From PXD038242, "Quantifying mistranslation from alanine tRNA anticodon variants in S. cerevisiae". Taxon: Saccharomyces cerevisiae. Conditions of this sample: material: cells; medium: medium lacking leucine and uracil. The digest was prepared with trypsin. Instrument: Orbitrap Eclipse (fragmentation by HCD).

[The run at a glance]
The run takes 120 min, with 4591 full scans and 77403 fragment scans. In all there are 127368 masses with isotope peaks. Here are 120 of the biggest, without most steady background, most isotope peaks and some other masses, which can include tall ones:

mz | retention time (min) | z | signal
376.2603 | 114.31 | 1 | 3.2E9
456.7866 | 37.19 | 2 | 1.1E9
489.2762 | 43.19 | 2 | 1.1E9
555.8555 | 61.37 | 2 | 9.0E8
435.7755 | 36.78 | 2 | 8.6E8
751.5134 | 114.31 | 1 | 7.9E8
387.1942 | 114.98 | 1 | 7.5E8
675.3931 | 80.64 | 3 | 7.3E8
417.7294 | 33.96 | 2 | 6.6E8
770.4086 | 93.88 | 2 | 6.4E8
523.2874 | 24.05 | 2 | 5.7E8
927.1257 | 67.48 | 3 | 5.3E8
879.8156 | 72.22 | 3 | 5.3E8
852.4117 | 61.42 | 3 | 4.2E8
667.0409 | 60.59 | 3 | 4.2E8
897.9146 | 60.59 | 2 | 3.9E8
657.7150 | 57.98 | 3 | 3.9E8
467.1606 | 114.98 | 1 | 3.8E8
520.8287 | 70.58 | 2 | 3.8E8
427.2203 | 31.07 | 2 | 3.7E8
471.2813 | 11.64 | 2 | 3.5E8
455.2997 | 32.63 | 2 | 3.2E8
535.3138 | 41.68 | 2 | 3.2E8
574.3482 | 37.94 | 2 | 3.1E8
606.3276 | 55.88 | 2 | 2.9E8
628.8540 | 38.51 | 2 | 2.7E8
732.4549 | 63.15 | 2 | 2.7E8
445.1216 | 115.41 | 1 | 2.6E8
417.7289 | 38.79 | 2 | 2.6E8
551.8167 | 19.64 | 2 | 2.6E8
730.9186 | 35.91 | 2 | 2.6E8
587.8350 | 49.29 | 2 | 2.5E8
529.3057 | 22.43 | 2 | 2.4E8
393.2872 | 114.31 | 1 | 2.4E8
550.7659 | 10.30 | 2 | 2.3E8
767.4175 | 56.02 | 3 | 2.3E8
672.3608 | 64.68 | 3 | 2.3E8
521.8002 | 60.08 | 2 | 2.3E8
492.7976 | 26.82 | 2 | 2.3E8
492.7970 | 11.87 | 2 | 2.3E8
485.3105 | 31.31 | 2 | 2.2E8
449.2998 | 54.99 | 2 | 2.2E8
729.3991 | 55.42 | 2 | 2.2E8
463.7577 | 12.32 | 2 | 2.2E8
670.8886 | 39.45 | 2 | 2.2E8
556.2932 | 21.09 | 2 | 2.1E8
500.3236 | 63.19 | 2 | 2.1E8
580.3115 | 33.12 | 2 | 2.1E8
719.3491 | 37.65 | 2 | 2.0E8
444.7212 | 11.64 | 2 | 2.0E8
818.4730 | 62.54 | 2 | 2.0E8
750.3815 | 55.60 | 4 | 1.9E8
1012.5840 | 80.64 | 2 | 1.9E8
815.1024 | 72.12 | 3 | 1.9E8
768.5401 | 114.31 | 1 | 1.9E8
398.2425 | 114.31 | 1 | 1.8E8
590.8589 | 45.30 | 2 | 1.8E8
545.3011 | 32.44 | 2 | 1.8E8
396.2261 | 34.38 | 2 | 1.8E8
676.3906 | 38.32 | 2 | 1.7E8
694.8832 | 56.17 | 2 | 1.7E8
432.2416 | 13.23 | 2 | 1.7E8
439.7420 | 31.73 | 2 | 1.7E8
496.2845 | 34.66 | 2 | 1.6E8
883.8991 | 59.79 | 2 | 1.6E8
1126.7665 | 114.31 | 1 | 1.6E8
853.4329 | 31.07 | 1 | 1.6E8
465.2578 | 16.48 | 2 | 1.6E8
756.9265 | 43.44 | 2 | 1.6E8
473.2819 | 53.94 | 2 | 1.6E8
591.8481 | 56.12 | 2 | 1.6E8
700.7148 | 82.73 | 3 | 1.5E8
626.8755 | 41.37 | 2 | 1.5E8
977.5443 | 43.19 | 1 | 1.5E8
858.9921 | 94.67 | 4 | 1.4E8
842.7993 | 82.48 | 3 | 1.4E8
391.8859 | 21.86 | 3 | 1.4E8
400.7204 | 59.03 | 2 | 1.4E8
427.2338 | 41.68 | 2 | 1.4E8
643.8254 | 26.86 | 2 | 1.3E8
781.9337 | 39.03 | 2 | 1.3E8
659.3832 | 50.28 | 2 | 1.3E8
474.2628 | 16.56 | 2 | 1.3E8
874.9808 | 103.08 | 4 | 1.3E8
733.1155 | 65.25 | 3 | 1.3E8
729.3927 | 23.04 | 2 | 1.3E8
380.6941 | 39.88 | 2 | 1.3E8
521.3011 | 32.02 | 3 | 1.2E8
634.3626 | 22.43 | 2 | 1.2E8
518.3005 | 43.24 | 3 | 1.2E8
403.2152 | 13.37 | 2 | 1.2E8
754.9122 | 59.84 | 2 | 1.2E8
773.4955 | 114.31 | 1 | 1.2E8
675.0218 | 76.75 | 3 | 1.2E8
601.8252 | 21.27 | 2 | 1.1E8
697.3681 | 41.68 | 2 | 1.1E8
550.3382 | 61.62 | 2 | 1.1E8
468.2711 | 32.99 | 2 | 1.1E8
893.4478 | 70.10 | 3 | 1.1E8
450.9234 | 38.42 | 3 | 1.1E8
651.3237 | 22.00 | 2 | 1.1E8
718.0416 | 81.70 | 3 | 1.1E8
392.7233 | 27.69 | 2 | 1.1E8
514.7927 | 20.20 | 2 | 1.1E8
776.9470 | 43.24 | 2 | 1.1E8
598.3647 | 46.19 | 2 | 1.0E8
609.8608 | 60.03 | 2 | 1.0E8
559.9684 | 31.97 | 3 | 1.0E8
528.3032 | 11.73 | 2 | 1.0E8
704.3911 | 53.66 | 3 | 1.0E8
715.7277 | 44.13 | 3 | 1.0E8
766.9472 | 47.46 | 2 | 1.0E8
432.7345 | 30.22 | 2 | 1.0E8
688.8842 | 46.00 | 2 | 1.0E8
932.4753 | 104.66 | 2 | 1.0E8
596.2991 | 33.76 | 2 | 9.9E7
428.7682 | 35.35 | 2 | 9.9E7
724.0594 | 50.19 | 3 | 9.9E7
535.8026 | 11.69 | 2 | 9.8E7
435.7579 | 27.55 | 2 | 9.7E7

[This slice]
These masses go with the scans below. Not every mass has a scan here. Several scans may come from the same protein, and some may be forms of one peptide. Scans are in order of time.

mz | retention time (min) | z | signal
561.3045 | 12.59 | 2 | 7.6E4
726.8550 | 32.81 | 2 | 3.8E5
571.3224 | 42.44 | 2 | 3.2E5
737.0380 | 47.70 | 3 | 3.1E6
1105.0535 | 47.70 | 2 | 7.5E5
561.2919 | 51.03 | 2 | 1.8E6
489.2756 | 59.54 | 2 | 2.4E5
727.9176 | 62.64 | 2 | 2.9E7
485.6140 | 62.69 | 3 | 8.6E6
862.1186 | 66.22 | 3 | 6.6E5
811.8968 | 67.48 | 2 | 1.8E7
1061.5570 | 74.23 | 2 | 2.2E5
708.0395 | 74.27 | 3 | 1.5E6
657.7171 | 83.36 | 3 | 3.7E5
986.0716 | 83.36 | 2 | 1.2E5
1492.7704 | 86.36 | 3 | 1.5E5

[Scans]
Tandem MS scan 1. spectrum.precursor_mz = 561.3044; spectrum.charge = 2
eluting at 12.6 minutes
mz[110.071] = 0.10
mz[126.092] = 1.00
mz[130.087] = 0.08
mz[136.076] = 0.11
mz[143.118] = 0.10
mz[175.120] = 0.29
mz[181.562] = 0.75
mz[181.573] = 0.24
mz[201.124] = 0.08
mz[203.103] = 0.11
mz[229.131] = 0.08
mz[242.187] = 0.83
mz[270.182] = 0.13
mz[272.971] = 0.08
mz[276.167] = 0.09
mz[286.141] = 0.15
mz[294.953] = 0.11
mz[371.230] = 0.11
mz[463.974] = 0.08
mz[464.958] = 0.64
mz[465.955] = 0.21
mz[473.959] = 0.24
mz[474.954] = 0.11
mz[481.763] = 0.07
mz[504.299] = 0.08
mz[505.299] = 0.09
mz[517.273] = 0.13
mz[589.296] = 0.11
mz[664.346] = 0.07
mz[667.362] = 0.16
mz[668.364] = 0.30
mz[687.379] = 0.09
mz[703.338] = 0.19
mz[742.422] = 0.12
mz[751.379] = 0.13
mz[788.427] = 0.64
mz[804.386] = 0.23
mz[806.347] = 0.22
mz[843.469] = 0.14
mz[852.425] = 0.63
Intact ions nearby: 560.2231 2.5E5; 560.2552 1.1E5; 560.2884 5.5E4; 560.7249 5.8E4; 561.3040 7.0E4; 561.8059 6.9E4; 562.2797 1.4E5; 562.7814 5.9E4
Ions assigned: immonium K(ac)-NH3 at 126.092, a2 at 242.187, y7-CH4SO at 788.427, y7 at 852.425, y1 at 175.120, b2 at 270.182, y6 at 751.379, b3 at 371.230, a1 at 143.118, y6-CH4SO at 687.379, y2 at 276.167, y5 at 664.346
Peptide call: K[+42.0106]VTSM[+15.9949]K[+42.0106]ATR (0.90)

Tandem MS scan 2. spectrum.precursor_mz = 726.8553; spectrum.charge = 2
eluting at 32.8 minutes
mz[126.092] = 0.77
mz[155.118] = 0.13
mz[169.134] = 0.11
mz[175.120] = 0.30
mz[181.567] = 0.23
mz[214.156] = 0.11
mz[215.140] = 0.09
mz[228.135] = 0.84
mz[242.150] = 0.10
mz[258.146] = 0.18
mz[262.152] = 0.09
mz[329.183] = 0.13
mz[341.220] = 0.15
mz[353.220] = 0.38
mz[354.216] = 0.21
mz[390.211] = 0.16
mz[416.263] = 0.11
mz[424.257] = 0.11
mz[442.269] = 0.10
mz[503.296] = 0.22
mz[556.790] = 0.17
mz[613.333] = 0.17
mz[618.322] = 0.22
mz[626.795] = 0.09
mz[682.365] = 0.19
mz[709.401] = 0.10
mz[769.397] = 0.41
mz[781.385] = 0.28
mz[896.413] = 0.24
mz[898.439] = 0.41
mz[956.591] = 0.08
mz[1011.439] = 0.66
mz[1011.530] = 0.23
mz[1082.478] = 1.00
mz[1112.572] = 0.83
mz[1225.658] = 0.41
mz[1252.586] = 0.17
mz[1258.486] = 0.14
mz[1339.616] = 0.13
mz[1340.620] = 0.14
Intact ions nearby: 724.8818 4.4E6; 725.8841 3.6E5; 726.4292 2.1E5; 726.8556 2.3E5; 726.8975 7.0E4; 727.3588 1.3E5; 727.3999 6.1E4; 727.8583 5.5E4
Ions assigned: y9 at 1082.478, immonium K(ac)-NH3 at 126.092, y8 at 1011.439, b3-H2O at 353.220, y1 at 175.120, y6 at 781.385, y7 at 896.413, y5 at 618.322, y4 at 503.296, y10 at 1252.586, y3 at 390.211, y11 isotope at 1340.620, y11 at 1339.616, internal SK[+42.0106]A at 329.183, b4-H2O at 424.257, b4 at 442.269, y10 2+ at 626.795, y2 at 262.152
Peptide call: ISK[+42.0106]ADDYDIQSR (0.99)

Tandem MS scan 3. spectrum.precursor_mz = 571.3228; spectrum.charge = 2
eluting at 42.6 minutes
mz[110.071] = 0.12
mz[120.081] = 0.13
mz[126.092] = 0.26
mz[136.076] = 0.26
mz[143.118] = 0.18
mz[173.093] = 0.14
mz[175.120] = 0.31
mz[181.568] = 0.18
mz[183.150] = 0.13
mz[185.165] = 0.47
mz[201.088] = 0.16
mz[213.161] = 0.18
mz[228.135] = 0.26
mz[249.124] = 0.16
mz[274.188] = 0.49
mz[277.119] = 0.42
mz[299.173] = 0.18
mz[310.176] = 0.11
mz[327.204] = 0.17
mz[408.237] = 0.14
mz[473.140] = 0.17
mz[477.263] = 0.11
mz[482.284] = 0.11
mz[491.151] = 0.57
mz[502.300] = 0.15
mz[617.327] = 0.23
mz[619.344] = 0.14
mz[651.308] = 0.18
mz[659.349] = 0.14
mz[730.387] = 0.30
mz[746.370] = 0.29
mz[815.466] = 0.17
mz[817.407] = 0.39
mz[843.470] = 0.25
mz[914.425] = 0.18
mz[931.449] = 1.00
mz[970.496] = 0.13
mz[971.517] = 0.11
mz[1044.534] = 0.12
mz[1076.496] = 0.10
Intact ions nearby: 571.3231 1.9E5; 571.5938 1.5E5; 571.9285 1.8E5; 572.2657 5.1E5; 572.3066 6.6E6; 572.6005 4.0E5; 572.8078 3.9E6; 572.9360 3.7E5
Ions assigned: y1 at 175.120, y6 at 730.387, y7 at 843.470, a2 at 143.118, b3 at 299.173, y5 at 659.349, y8-H2O 2+ at 477.263
Peptide call: GIQLAQDLQR (0.99)

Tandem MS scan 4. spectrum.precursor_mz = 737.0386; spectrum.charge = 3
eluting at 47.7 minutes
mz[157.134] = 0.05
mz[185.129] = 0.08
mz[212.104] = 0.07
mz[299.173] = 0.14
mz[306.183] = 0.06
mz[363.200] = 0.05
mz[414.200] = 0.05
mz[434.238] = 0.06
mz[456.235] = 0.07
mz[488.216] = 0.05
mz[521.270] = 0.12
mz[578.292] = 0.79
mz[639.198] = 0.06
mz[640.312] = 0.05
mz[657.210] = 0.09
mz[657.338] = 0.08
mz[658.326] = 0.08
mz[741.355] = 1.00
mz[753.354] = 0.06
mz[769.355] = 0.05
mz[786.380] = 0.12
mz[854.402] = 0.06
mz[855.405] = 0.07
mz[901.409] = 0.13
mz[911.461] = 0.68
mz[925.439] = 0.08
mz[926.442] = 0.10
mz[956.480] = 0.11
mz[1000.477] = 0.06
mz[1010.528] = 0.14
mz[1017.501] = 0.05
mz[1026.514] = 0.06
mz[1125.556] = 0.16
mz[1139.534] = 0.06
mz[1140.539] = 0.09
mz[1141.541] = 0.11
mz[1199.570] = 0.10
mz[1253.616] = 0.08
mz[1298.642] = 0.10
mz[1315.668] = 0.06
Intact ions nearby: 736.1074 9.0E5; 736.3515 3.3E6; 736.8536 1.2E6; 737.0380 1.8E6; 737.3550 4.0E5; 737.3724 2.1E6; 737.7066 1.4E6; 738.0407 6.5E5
Ions assigned: y7 at 741.355, y6 at 578.292, y8 at 911.461, y10 at 1125.556, b3 at 299.173, y9 at 1010.528, y5 at 521.270, b7 at 786.380, b8 at 956.480, b11 at 1298.642, b10 at 1199.570, b6 at 657.338, y11 at 1253.616, b2 at 185.129, internal PNFEK[+42.0106] at 658.326, y8 2+ at 456.235, internal NP at 212.104, y4 at 434.238, internal PNFE at 488.216, a2 at 157.134, b7-NH3 at 769.355, internal K[+42.0106]QD at 414.200, y3 at 363.200, b6-NH3 at 640.312
Peptide call: LANPNFEK[+42.0106]QDVK[+42.0106]YGSATSR (0.90)

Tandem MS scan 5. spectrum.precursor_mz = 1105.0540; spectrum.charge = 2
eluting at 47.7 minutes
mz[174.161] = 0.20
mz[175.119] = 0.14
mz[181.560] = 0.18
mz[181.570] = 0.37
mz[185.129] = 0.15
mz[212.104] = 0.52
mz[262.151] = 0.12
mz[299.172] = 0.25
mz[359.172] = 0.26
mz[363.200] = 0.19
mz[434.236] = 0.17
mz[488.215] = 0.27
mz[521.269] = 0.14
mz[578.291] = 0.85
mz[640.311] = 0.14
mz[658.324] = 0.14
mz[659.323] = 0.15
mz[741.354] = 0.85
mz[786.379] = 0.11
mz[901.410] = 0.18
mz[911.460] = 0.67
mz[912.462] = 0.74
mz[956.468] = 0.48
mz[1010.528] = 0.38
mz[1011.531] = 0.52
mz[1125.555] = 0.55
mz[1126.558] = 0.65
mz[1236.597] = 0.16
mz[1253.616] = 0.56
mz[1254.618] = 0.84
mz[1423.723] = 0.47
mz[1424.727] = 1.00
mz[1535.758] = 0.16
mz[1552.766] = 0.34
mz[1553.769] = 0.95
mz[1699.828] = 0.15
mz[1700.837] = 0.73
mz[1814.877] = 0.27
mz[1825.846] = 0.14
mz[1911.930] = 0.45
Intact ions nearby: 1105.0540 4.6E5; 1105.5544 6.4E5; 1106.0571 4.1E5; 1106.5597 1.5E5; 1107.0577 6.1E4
The same neutral mass as scan 4, at another charge and at about the same time. Recurring here: scan 4's y4, y5, y6, y7, y8, y9, y10 and y11.
Ions assigned: y7 at 741.354, y6 at 578.291, y11 isotope at 1254.618, y8 isotope at 912.462, y8 at 911.460, y10 isotope at 1126.558, y11 at 1253.616, y10 at 1125.555, internal NP at 212.104, y12 at 1423.723, y9 at 1010.528, y13 at 1552.766, internal PNFE at 488.215, internal PNF at 359.172, b3 at 299.172, y3 at 363.200, y4 at 434.236, y11-NH3 at 1236.597, b2 at 185.129, y14 at 1699.828, internal PNFEK[+42.0106] at 658.324, y1 at 175.119, y5 at 521.269, b6-NH3 at 640.311, y2 at 262.151, b7 at 786.379
Peptide call: LANPNFEK[+42.0106]QDVK[+42.0106]YGSATSR (0.90)

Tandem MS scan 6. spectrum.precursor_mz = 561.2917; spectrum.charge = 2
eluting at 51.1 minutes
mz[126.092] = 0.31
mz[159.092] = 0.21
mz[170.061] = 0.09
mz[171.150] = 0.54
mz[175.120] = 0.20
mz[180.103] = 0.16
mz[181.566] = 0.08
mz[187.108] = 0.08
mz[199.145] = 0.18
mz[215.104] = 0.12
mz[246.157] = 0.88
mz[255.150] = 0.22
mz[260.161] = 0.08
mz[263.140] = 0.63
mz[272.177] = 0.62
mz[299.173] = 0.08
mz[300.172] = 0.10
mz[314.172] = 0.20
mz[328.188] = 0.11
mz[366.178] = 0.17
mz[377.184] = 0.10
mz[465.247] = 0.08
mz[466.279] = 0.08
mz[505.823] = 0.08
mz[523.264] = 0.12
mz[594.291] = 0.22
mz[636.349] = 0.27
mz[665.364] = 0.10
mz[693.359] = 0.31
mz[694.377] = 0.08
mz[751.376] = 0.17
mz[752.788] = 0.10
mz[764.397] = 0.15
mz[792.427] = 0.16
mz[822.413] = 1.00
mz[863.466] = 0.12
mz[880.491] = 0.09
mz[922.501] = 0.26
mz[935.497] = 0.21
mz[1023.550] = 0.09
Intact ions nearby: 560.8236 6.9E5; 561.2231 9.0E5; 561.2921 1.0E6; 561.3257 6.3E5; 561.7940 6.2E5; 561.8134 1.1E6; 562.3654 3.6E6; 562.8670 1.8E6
Ions assigned: y7 at 822.413, a2 at 272.177, y5 at 636.349, immonium W at 159.092, y8 at 935.497, y1 at 175.120, y6 at 751.376, y4 at 523.264, b2 at 300.172
Peptide call: WIADIQYGR (0.99)

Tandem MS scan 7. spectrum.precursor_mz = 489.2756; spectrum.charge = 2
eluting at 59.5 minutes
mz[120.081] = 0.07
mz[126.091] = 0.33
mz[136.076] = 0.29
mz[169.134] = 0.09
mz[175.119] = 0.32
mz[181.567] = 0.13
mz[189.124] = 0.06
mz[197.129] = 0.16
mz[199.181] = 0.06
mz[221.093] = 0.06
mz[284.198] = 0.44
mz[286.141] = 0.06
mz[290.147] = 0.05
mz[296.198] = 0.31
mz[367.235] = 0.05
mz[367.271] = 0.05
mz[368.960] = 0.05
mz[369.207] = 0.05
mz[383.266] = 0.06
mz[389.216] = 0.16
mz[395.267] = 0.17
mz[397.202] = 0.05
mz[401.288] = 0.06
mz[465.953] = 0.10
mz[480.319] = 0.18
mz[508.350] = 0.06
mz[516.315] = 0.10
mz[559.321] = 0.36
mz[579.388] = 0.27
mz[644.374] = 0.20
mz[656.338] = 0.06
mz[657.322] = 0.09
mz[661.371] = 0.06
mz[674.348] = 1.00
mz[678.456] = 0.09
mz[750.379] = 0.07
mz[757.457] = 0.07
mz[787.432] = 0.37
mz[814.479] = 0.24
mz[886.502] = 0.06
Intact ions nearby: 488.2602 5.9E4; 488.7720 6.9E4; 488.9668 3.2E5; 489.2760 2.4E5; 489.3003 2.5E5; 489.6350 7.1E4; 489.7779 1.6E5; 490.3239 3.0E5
Ions assigned: y1 at 175.119, immonium Y at 136.076, y7 at 814.479, y5 at 644.374, y4 at 516.315, y6 at 757.457, b2 at 221.093, y3 at 401.288
Peptide call: YGLQDIIR (0.99)

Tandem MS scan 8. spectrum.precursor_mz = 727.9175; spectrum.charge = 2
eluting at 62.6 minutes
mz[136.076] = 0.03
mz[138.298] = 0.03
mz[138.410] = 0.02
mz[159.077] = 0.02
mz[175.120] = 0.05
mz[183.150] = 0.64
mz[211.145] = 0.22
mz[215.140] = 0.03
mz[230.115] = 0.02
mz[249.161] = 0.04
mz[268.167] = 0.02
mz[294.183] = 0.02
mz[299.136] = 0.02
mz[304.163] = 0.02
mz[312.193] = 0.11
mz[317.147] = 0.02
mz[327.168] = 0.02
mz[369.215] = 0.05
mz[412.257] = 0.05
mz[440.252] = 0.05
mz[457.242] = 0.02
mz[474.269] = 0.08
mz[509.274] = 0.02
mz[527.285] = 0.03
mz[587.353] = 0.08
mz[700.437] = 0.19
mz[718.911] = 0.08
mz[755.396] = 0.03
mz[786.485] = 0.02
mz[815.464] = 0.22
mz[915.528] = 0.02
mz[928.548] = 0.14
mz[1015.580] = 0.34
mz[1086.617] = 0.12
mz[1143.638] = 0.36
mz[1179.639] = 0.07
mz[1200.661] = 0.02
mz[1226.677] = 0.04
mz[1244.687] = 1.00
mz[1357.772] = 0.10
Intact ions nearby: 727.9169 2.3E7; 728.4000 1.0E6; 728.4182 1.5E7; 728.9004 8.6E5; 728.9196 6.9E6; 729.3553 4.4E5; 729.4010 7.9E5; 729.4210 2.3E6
Ions assigned: y2-H2O at 211.145, y7 at 815.464, y8 at 928.548, y3-H2O at 312.193, parent-H2O 2+ at 718.911, y5 at 587.353, b10 at 1226.677, b4 at 527.285, b4-H2O at 509.274
Peptide call: LK[+42.0106]DQIVETRTPI (0.70) or [+42.0106]-LKDQIVETRTPI (0.15)
The fragments leave the site open.

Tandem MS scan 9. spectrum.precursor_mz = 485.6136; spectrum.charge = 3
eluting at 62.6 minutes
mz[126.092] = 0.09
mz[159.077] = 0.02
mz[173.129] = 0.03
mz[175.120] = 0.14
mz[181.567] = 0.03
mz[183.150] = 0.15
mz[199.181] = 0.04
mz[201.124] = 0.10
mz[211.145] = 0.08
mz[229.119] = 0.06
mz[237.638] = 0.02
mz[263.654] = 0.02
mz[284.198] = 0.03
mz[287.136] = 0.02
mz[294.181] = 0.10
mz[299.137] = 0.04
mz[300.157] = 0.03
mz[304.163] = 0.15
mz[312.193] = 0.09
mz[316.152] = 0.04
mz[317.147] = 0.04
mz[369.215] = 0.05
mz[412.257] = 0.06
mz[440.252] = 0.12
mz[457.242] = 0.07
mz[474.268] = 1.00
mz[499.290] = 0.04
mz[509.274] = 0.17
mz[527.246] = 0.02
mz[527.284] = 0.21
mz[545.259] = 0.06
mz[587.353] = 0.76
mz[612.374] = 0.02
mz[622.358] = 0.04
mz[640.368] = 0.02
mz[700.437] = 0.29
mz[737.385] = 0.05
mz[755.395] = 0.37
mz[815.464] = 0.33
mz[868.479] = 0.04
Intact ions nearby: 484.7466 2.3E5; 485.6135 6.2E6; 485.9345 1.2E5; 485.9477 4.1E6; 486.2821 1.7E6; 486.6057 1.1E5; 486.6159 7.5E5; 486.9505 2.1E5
Ions assigned: y5 at 587.353, y7 at 815.464, b4 at 527.284, b4-H2O at 509.274, y5 2+ at 294.181, y3-H2O at 312.193, immonium K(ac)-NH3 at 126.092, y2-H2O at 211.145, b5-H2O at 622.358, a4 at 499.290, b7 at 868.479, b2 at 284.198, a5 at 612.374, b5 at 640.368
Peptide call: LK[+42.0106]DQIVETRTPI (0.65)

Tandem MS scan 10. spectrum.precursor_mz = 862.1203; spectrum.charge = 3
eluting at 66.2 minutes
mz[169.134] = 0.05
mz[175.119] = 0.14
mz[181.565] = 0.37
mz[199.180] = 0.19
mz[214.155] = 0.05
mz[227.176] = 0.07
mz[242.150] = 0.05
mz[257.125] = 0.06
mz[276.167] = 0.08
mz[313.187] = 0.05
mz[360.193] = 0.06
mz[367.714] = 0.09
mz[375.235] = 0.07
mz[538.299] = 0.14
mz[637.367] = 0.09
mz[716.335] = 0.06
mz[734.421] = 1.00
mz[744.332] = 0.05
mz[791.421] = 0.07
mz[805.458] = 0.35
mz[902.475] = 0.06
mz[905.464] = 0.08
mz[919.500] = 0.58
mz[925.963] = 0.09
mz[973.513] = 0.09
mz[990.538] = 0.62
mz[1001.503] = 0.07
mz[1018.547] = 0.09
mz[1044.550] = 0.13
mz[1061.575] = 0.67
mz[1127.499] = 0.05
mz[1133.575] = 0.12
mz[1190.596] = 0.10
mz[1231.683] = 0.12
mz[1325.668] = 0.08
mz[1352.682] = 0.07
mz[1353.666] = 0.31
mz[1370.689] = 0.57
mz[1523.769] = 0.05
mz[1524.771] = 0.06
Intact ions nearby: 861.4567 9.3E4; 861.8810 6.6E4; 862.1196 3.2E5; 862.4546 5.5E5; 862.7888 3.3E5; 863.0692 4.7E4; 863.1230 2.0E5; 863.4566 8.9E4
Ions assigned: y6 at 734.421, y10 at 1061.575, y9 at 990.538, y8 at 919.500, y7 at 805.458, b12 at 1353.666, a2 at 199.180, y4 at 538.299, y1 at 175.119, y10-NH3 at 1044.550, b10 at 1133.575, y11 at 1231.683, b11 at 1190.596, y6 2+ at 367.714, y9-NH3 at 973.513, b17 2+ at 925.963, y5 at 637.367, b9 at 1018.547, y2 at 276.167, b8 at 905.464, a12 at 1325.668, b2 at 227.176, b7 at 791.421, y3 at 375.235, y8-NH3 at 902.475, internal AAN at 257.125, internal PVY at 360.193, b13 isotope at 1524.771, internal K[+42.0106]AA at 313.187, b13 at 1523.769, internal K[+42.0106]A at 242.150, internal K[+42.0106]A-CO at 214.155
Peptide call: LLGSPWHNIDGYK[+42.0106]AANAPVYVTR (0.99)

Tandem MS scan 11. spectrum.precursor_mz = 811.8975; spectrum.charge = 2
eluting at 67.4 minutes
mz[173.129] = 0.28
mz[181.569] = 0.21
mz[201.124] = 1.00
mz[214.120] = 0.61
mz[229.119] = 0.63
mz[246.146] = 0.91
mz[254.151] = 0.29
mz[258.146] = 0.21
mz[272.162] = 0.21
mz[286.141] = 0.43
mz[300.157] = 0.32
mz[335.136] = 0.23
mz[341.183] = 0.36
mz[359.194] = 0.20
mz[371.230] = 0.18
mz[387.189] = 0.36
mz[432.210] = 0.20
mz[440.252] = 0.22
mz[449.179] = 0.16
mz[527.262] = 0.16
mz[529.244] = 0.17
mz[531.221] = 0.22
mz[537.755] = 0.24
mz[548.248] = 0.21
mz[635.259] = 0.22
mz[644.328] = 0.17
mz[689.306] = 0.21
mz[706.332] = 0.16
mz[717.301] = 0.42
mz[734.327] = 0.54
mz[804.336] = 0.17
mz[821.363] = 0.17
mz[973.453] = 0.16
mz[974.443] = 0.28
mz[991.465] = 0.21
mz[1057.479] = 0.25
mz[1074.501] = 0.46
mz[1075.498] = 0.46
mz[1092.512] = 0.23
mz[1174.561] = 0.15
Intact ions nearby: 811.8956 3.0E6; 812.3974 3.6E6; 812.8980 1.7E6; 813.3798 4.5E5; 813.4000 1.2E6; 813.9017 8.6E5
Ions assigned: internal TV at 201.124, y2 at 246.146, y2-NH3 at 229.119, b2 at 214.120, b6 at 734.327, b9-H2O at 1074.501, b9-H2O isotope at 1075.498, internal VAD at 286.141, b6-NH3 at 717.301, internal TVAD at 387.189, internal SK[+42.0106]T-H2O at 341.183, internal ADL at 300.157, internal K[+42.0106]T-H2O at 254.151, b8-NH3 at 974.443, internal TV-CO at 173.129, b9-H2O 2+ at 537.755, b9 at 1092.512, internal NYG at 335.136, b5-NH3 at 531.221, internal SK[+42.0106] at 258.146, b5 at 548.248, b8 at 991.465, internal K[+42.0106]T at 272.162, y4 at 432.210, internal SK[+42.0106]T at 359.194, internal K[+42.0106]TV at 371.230, b7 at 821.363, b7-NH3 at 804.336, b8-H2O at 973.453, a6 at 706.332, internal NYGN at 449.179, b10-NH3 at 1174.561
Peptide call: VNYGNWSK[+42.0106]TVADLN (0.99)

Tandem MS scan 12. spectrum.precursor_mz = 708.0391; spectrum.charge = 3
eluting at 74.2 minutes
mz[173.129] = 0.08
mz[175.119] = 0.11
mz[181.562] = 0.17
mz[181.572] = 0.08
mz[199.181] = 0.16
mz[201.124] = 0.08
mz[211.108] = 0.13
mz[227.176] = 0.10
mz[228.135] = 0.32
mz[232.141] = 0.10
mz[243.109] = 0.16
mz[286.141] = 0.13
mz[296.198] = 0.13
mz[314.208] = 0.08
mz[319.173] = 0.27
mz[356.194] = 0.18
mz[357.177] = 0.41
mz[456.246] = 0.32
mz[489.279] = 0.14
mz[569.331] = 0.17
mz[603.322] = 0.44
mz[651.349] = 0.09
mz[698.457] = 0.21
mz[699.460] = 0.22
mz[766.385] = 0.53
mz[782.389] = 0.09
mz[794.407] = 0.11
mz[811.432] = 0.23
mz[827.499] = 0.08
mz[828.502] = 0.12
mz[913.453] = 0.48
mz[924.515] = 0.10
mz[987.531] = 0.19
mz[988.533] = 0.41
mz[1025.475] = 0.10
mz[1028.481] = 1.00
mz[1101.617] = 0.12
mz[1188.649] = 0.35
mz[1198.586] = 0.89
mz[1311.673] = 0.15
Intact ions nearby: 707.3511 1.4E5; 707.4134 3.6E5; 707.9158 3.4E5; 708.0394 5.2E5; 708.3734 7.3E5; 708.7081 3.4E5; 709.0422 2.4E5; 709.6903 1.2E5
Ions assigned: y8 at 1028.481, y9 at 1198.586, y6 at 766.385, y7 at 913.453, y5 at 603.322, b3 at 357.177, b2 at 228.135, b4 at 456.246, y3 at 319.173, b7 at 811.432, internal INQ at 356.194, b5 at 569.331, internal NQ at 243.109, y10 at 1311.673, y4 at 489.279, internal K[+42.0106]D at 286.141, b2-NH3 at 211.108, b7-NH3 at 794.407, y1 at 175.119, b8 at 924.515, y2 at 232.141
Peptide call: VQEVINQIK[+42.0106]DFYNK[+42.0106]SGR (0.90)

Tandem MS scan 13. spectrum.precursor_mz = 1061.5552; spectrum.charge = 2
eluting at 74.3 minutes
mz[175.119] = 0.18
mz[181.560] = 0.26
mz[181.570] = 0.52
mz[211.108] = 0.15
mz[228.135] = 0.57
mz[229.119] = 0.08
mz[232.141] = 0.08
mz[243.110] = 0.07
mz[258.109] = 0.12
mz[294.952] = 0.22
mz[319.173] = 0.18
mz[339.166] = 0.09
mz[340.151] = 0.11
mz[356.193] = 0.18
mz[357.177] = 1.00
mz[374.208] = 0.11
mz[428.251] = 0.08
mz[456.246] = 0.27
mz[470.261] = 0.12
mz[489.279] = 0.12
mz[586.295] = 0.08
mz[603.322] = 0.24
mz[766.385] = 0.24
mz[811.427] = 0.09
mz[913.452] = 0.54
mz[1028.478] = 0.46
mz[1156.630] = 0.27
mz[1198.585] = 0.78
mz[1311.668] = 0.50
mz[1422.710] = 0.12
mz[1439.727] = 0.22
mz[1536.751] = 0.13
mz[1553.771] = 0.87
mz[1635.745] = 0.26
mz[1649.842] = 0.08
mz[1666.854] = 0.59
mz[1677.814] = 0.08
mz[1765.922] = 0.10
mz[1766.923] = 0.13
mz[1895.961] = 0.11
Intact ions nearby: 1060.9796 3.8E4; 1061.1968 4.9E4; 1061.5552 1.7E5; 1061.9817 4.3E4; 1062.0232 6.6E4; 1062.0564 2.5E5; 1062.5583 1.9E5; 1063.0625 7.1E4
The same neutral mass as scan 12, at another charge and at about the same time. Recurring here: scan 12's y3, y4, y5, y6, y7, y8, y9 and y10.
Ions assigned: b3 at 357.177, y12 at 1553.771, y9 at 1198.585, y13 at 1666.854, b2 at 228.135, y7 at 913.452, y10 at 1311.668, y8 at 1028.478, b4 at 456.246, y6 at 766.385, y5 at 603.322, y11 at 1439.727, y1 at 175.119, internal INQ at 356.193, y3 at 319.173, b2-NH3 at 211.108, y14 isotope at 1766.923, y12-NH3 at 1536.751, internal QE at 258.109, internal QEVI at 470.261, y11-NH3 at 1422.710, y4 at 489.279, b3-NH3 at 340.151, y14 at 1765.922, b3-H2O at 339.166, b7 at 811.427, y5-NH3 at 586.295, a4 at 428.251, internal EV at 229.119, y2 at 232.141, y13-NH3 at 1649.842, internal NQ at 243.110
Peptide call: VQEVINQIK[+42.0106]DFYNK[+42.0106]SGR (0.90)

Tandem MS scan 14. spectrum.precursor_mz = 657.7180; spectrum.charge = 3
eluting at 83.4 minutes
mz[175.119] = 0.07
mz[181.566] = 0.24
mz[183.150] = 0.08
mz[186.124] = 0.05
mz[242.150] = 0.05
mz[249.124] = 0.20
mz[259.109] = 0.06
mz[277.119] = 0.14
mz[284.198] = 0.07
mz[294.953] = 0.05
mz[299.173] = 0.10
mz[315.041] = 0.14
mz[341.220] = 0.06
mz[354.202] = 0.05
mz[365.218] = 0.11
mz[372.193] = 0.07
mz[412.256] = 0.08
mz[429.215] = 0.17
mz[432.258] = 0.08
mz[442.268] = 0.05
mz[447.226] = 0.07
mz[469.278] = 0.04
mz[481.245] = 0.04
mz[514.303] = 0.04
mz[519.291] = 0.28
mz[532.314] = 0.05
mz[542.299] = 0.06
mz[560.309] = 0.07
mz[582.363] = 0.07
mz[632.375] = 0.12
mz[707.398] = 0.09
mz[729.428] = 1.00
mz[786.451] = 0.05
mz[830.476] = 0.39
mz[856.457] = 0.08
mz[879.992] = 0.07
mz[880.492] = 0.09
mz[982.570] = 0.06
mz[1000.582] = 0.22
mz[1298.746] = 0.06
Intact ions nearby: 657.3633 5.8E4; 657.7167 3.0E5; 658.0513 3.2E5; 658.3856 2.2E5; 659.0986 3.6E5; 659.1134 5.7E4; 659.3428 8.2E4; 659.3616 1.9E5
Ions assigned: y7 at 729.428, y8 at 830.476, y5 at 519.291, y9 at 1000.582, a2 at 249.124, b4-H2O at 429.215, b2 at 277.119, y6 at 632.375, y7 2+ at 365.218, internal GAK[+42.0106] at 299.173, internal AK[+42.0106]K[+42.0106] at 412.256, y4 at 432.258, internal IGL at 284.198, b4 at 447.226, y1 at 175.119, b5 at 560.309, b3-H2O at 372.193, b5-H2O at 542.299, b2-H2O at 259.109, y12 at 1298.746, y9-H2O at 982.570, internal K[+42.0106]K[+42.0106] at 341.220, internal K[+42.0106]K[+42.0106]T at 442.268, a5 at 532.314, internal AK[+42.0106] at 242.150, internal GAK[+42.0106]K[+42.0106] at 469.278
Peptide call: EFIGLLGAK[+42.0106]K[+42.0106]TPLSGSIR (0.90)

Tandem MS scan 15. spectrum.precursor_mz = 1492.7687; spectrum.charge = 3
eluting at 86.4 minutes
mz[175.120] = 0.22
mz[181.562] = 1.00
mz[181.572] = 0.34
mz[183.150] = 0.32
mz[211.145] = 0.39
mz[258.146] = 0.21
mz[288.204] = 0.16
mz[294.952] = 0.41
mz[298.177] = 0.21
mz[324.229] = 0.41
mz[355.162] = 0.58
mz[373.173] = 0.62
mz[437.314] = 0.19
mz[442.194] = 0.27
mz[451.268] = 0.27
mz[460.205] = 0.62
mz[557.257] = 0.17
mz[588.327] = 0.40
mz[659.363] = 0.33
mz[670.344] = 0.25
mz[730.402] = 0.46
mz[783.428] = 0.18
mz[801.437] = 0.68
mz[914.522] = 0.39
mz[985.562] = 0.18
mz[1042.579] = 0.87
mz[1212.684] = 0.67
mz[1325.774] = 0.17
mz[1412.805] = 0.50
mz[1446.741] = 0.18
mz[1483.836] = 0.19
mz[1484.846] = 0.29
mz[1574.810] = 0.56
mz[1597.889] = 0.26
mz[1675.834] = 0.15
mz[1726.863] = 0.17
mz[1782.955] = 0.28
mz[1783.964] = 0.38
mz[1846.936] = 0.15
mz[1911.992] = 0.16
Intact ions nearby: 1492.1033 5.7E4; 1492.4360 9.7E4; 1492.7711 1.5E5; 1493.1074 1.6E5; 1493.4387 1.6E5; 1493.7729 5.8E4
Ions assigned: no ion series assigned
Peptide call: not identified

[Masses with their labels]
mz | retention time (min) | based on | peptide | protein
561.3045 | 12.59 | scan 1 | K[+42.0106]VTSM[+15.9949]K[+42.0106]ATR | TAF1
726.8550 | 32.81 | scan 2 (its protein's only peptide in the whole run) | ISK[+42.0106]ADDYDIQSR | CLB1 (or a close relative) (rests on one peptide)
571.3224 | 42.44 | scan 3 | GIQLAQDLQR | CDC45
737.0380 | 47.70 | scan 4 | LANPNFEK[+42.0106]QDVK[+42.0106]YGSATSR | ERG27
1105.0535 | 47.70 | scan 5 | LANPNFEK[+42.0106]QDVK[+42.0106]YGSATSR | ERG27
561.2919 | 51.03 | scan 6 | WIADIQYGR | BAT1
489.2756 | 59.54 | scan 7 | YGLQDIIR | CDC45
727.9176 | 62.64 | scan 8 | LK[+42.0106]DQIVETRTPI (site uncertain) | ERG27
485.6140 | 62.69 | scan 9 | LK[+42.0106]DQIVETRTPI (uncertain) | ERG27, if the peptide is right
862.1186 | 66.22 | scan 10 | LLGSPWHNIDGYK[+42.0106]AANAPVYVTR | ERG27
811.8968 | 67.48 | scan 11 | VNYGNWSK[+42.0106]TVADLN | BAT1
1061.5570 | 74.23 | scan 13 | VQEVINQIK[+42.0106]DFYNK[+42.0106]SGR | ERG27
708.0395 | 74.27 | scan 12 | VQEVINQIK[+42.0106]DFYNK[+42.0106]SGR | ERG27
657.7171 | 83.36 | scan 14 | EFIGLLGAK[+42.0106]K[+42.0106]TPLSGSIR | DOT5
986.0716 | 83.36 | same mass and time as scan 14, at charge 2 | EFIGLLGAK[+42.0106]K[+42.0106]TPLSGSIR | DOT5
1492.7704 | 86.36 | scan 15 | unknown | -

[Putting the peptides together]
- Scans 3 and 7: 2 peptides of Cell division control protein 45 (CDC45, Q08032). These scans cover residues 399-406 and 495-504 of its 650 residues.
- Scans 4, 5, 8, 10, 12 and 13: 4 peptides of 3-keto-steroid reductase ERG27 (ERG27, Q12452). These scans cover residues 45-61, 261-302 and 336-347 of its 347 residues. Scan 9 may belong here too.
- Scans 6 and 11: 2 peptides of Branched-chain-amino-acid aminotransferase, mitochondrial (BAT1, P38891). These scans cover residues 371-393 of its 393 residues.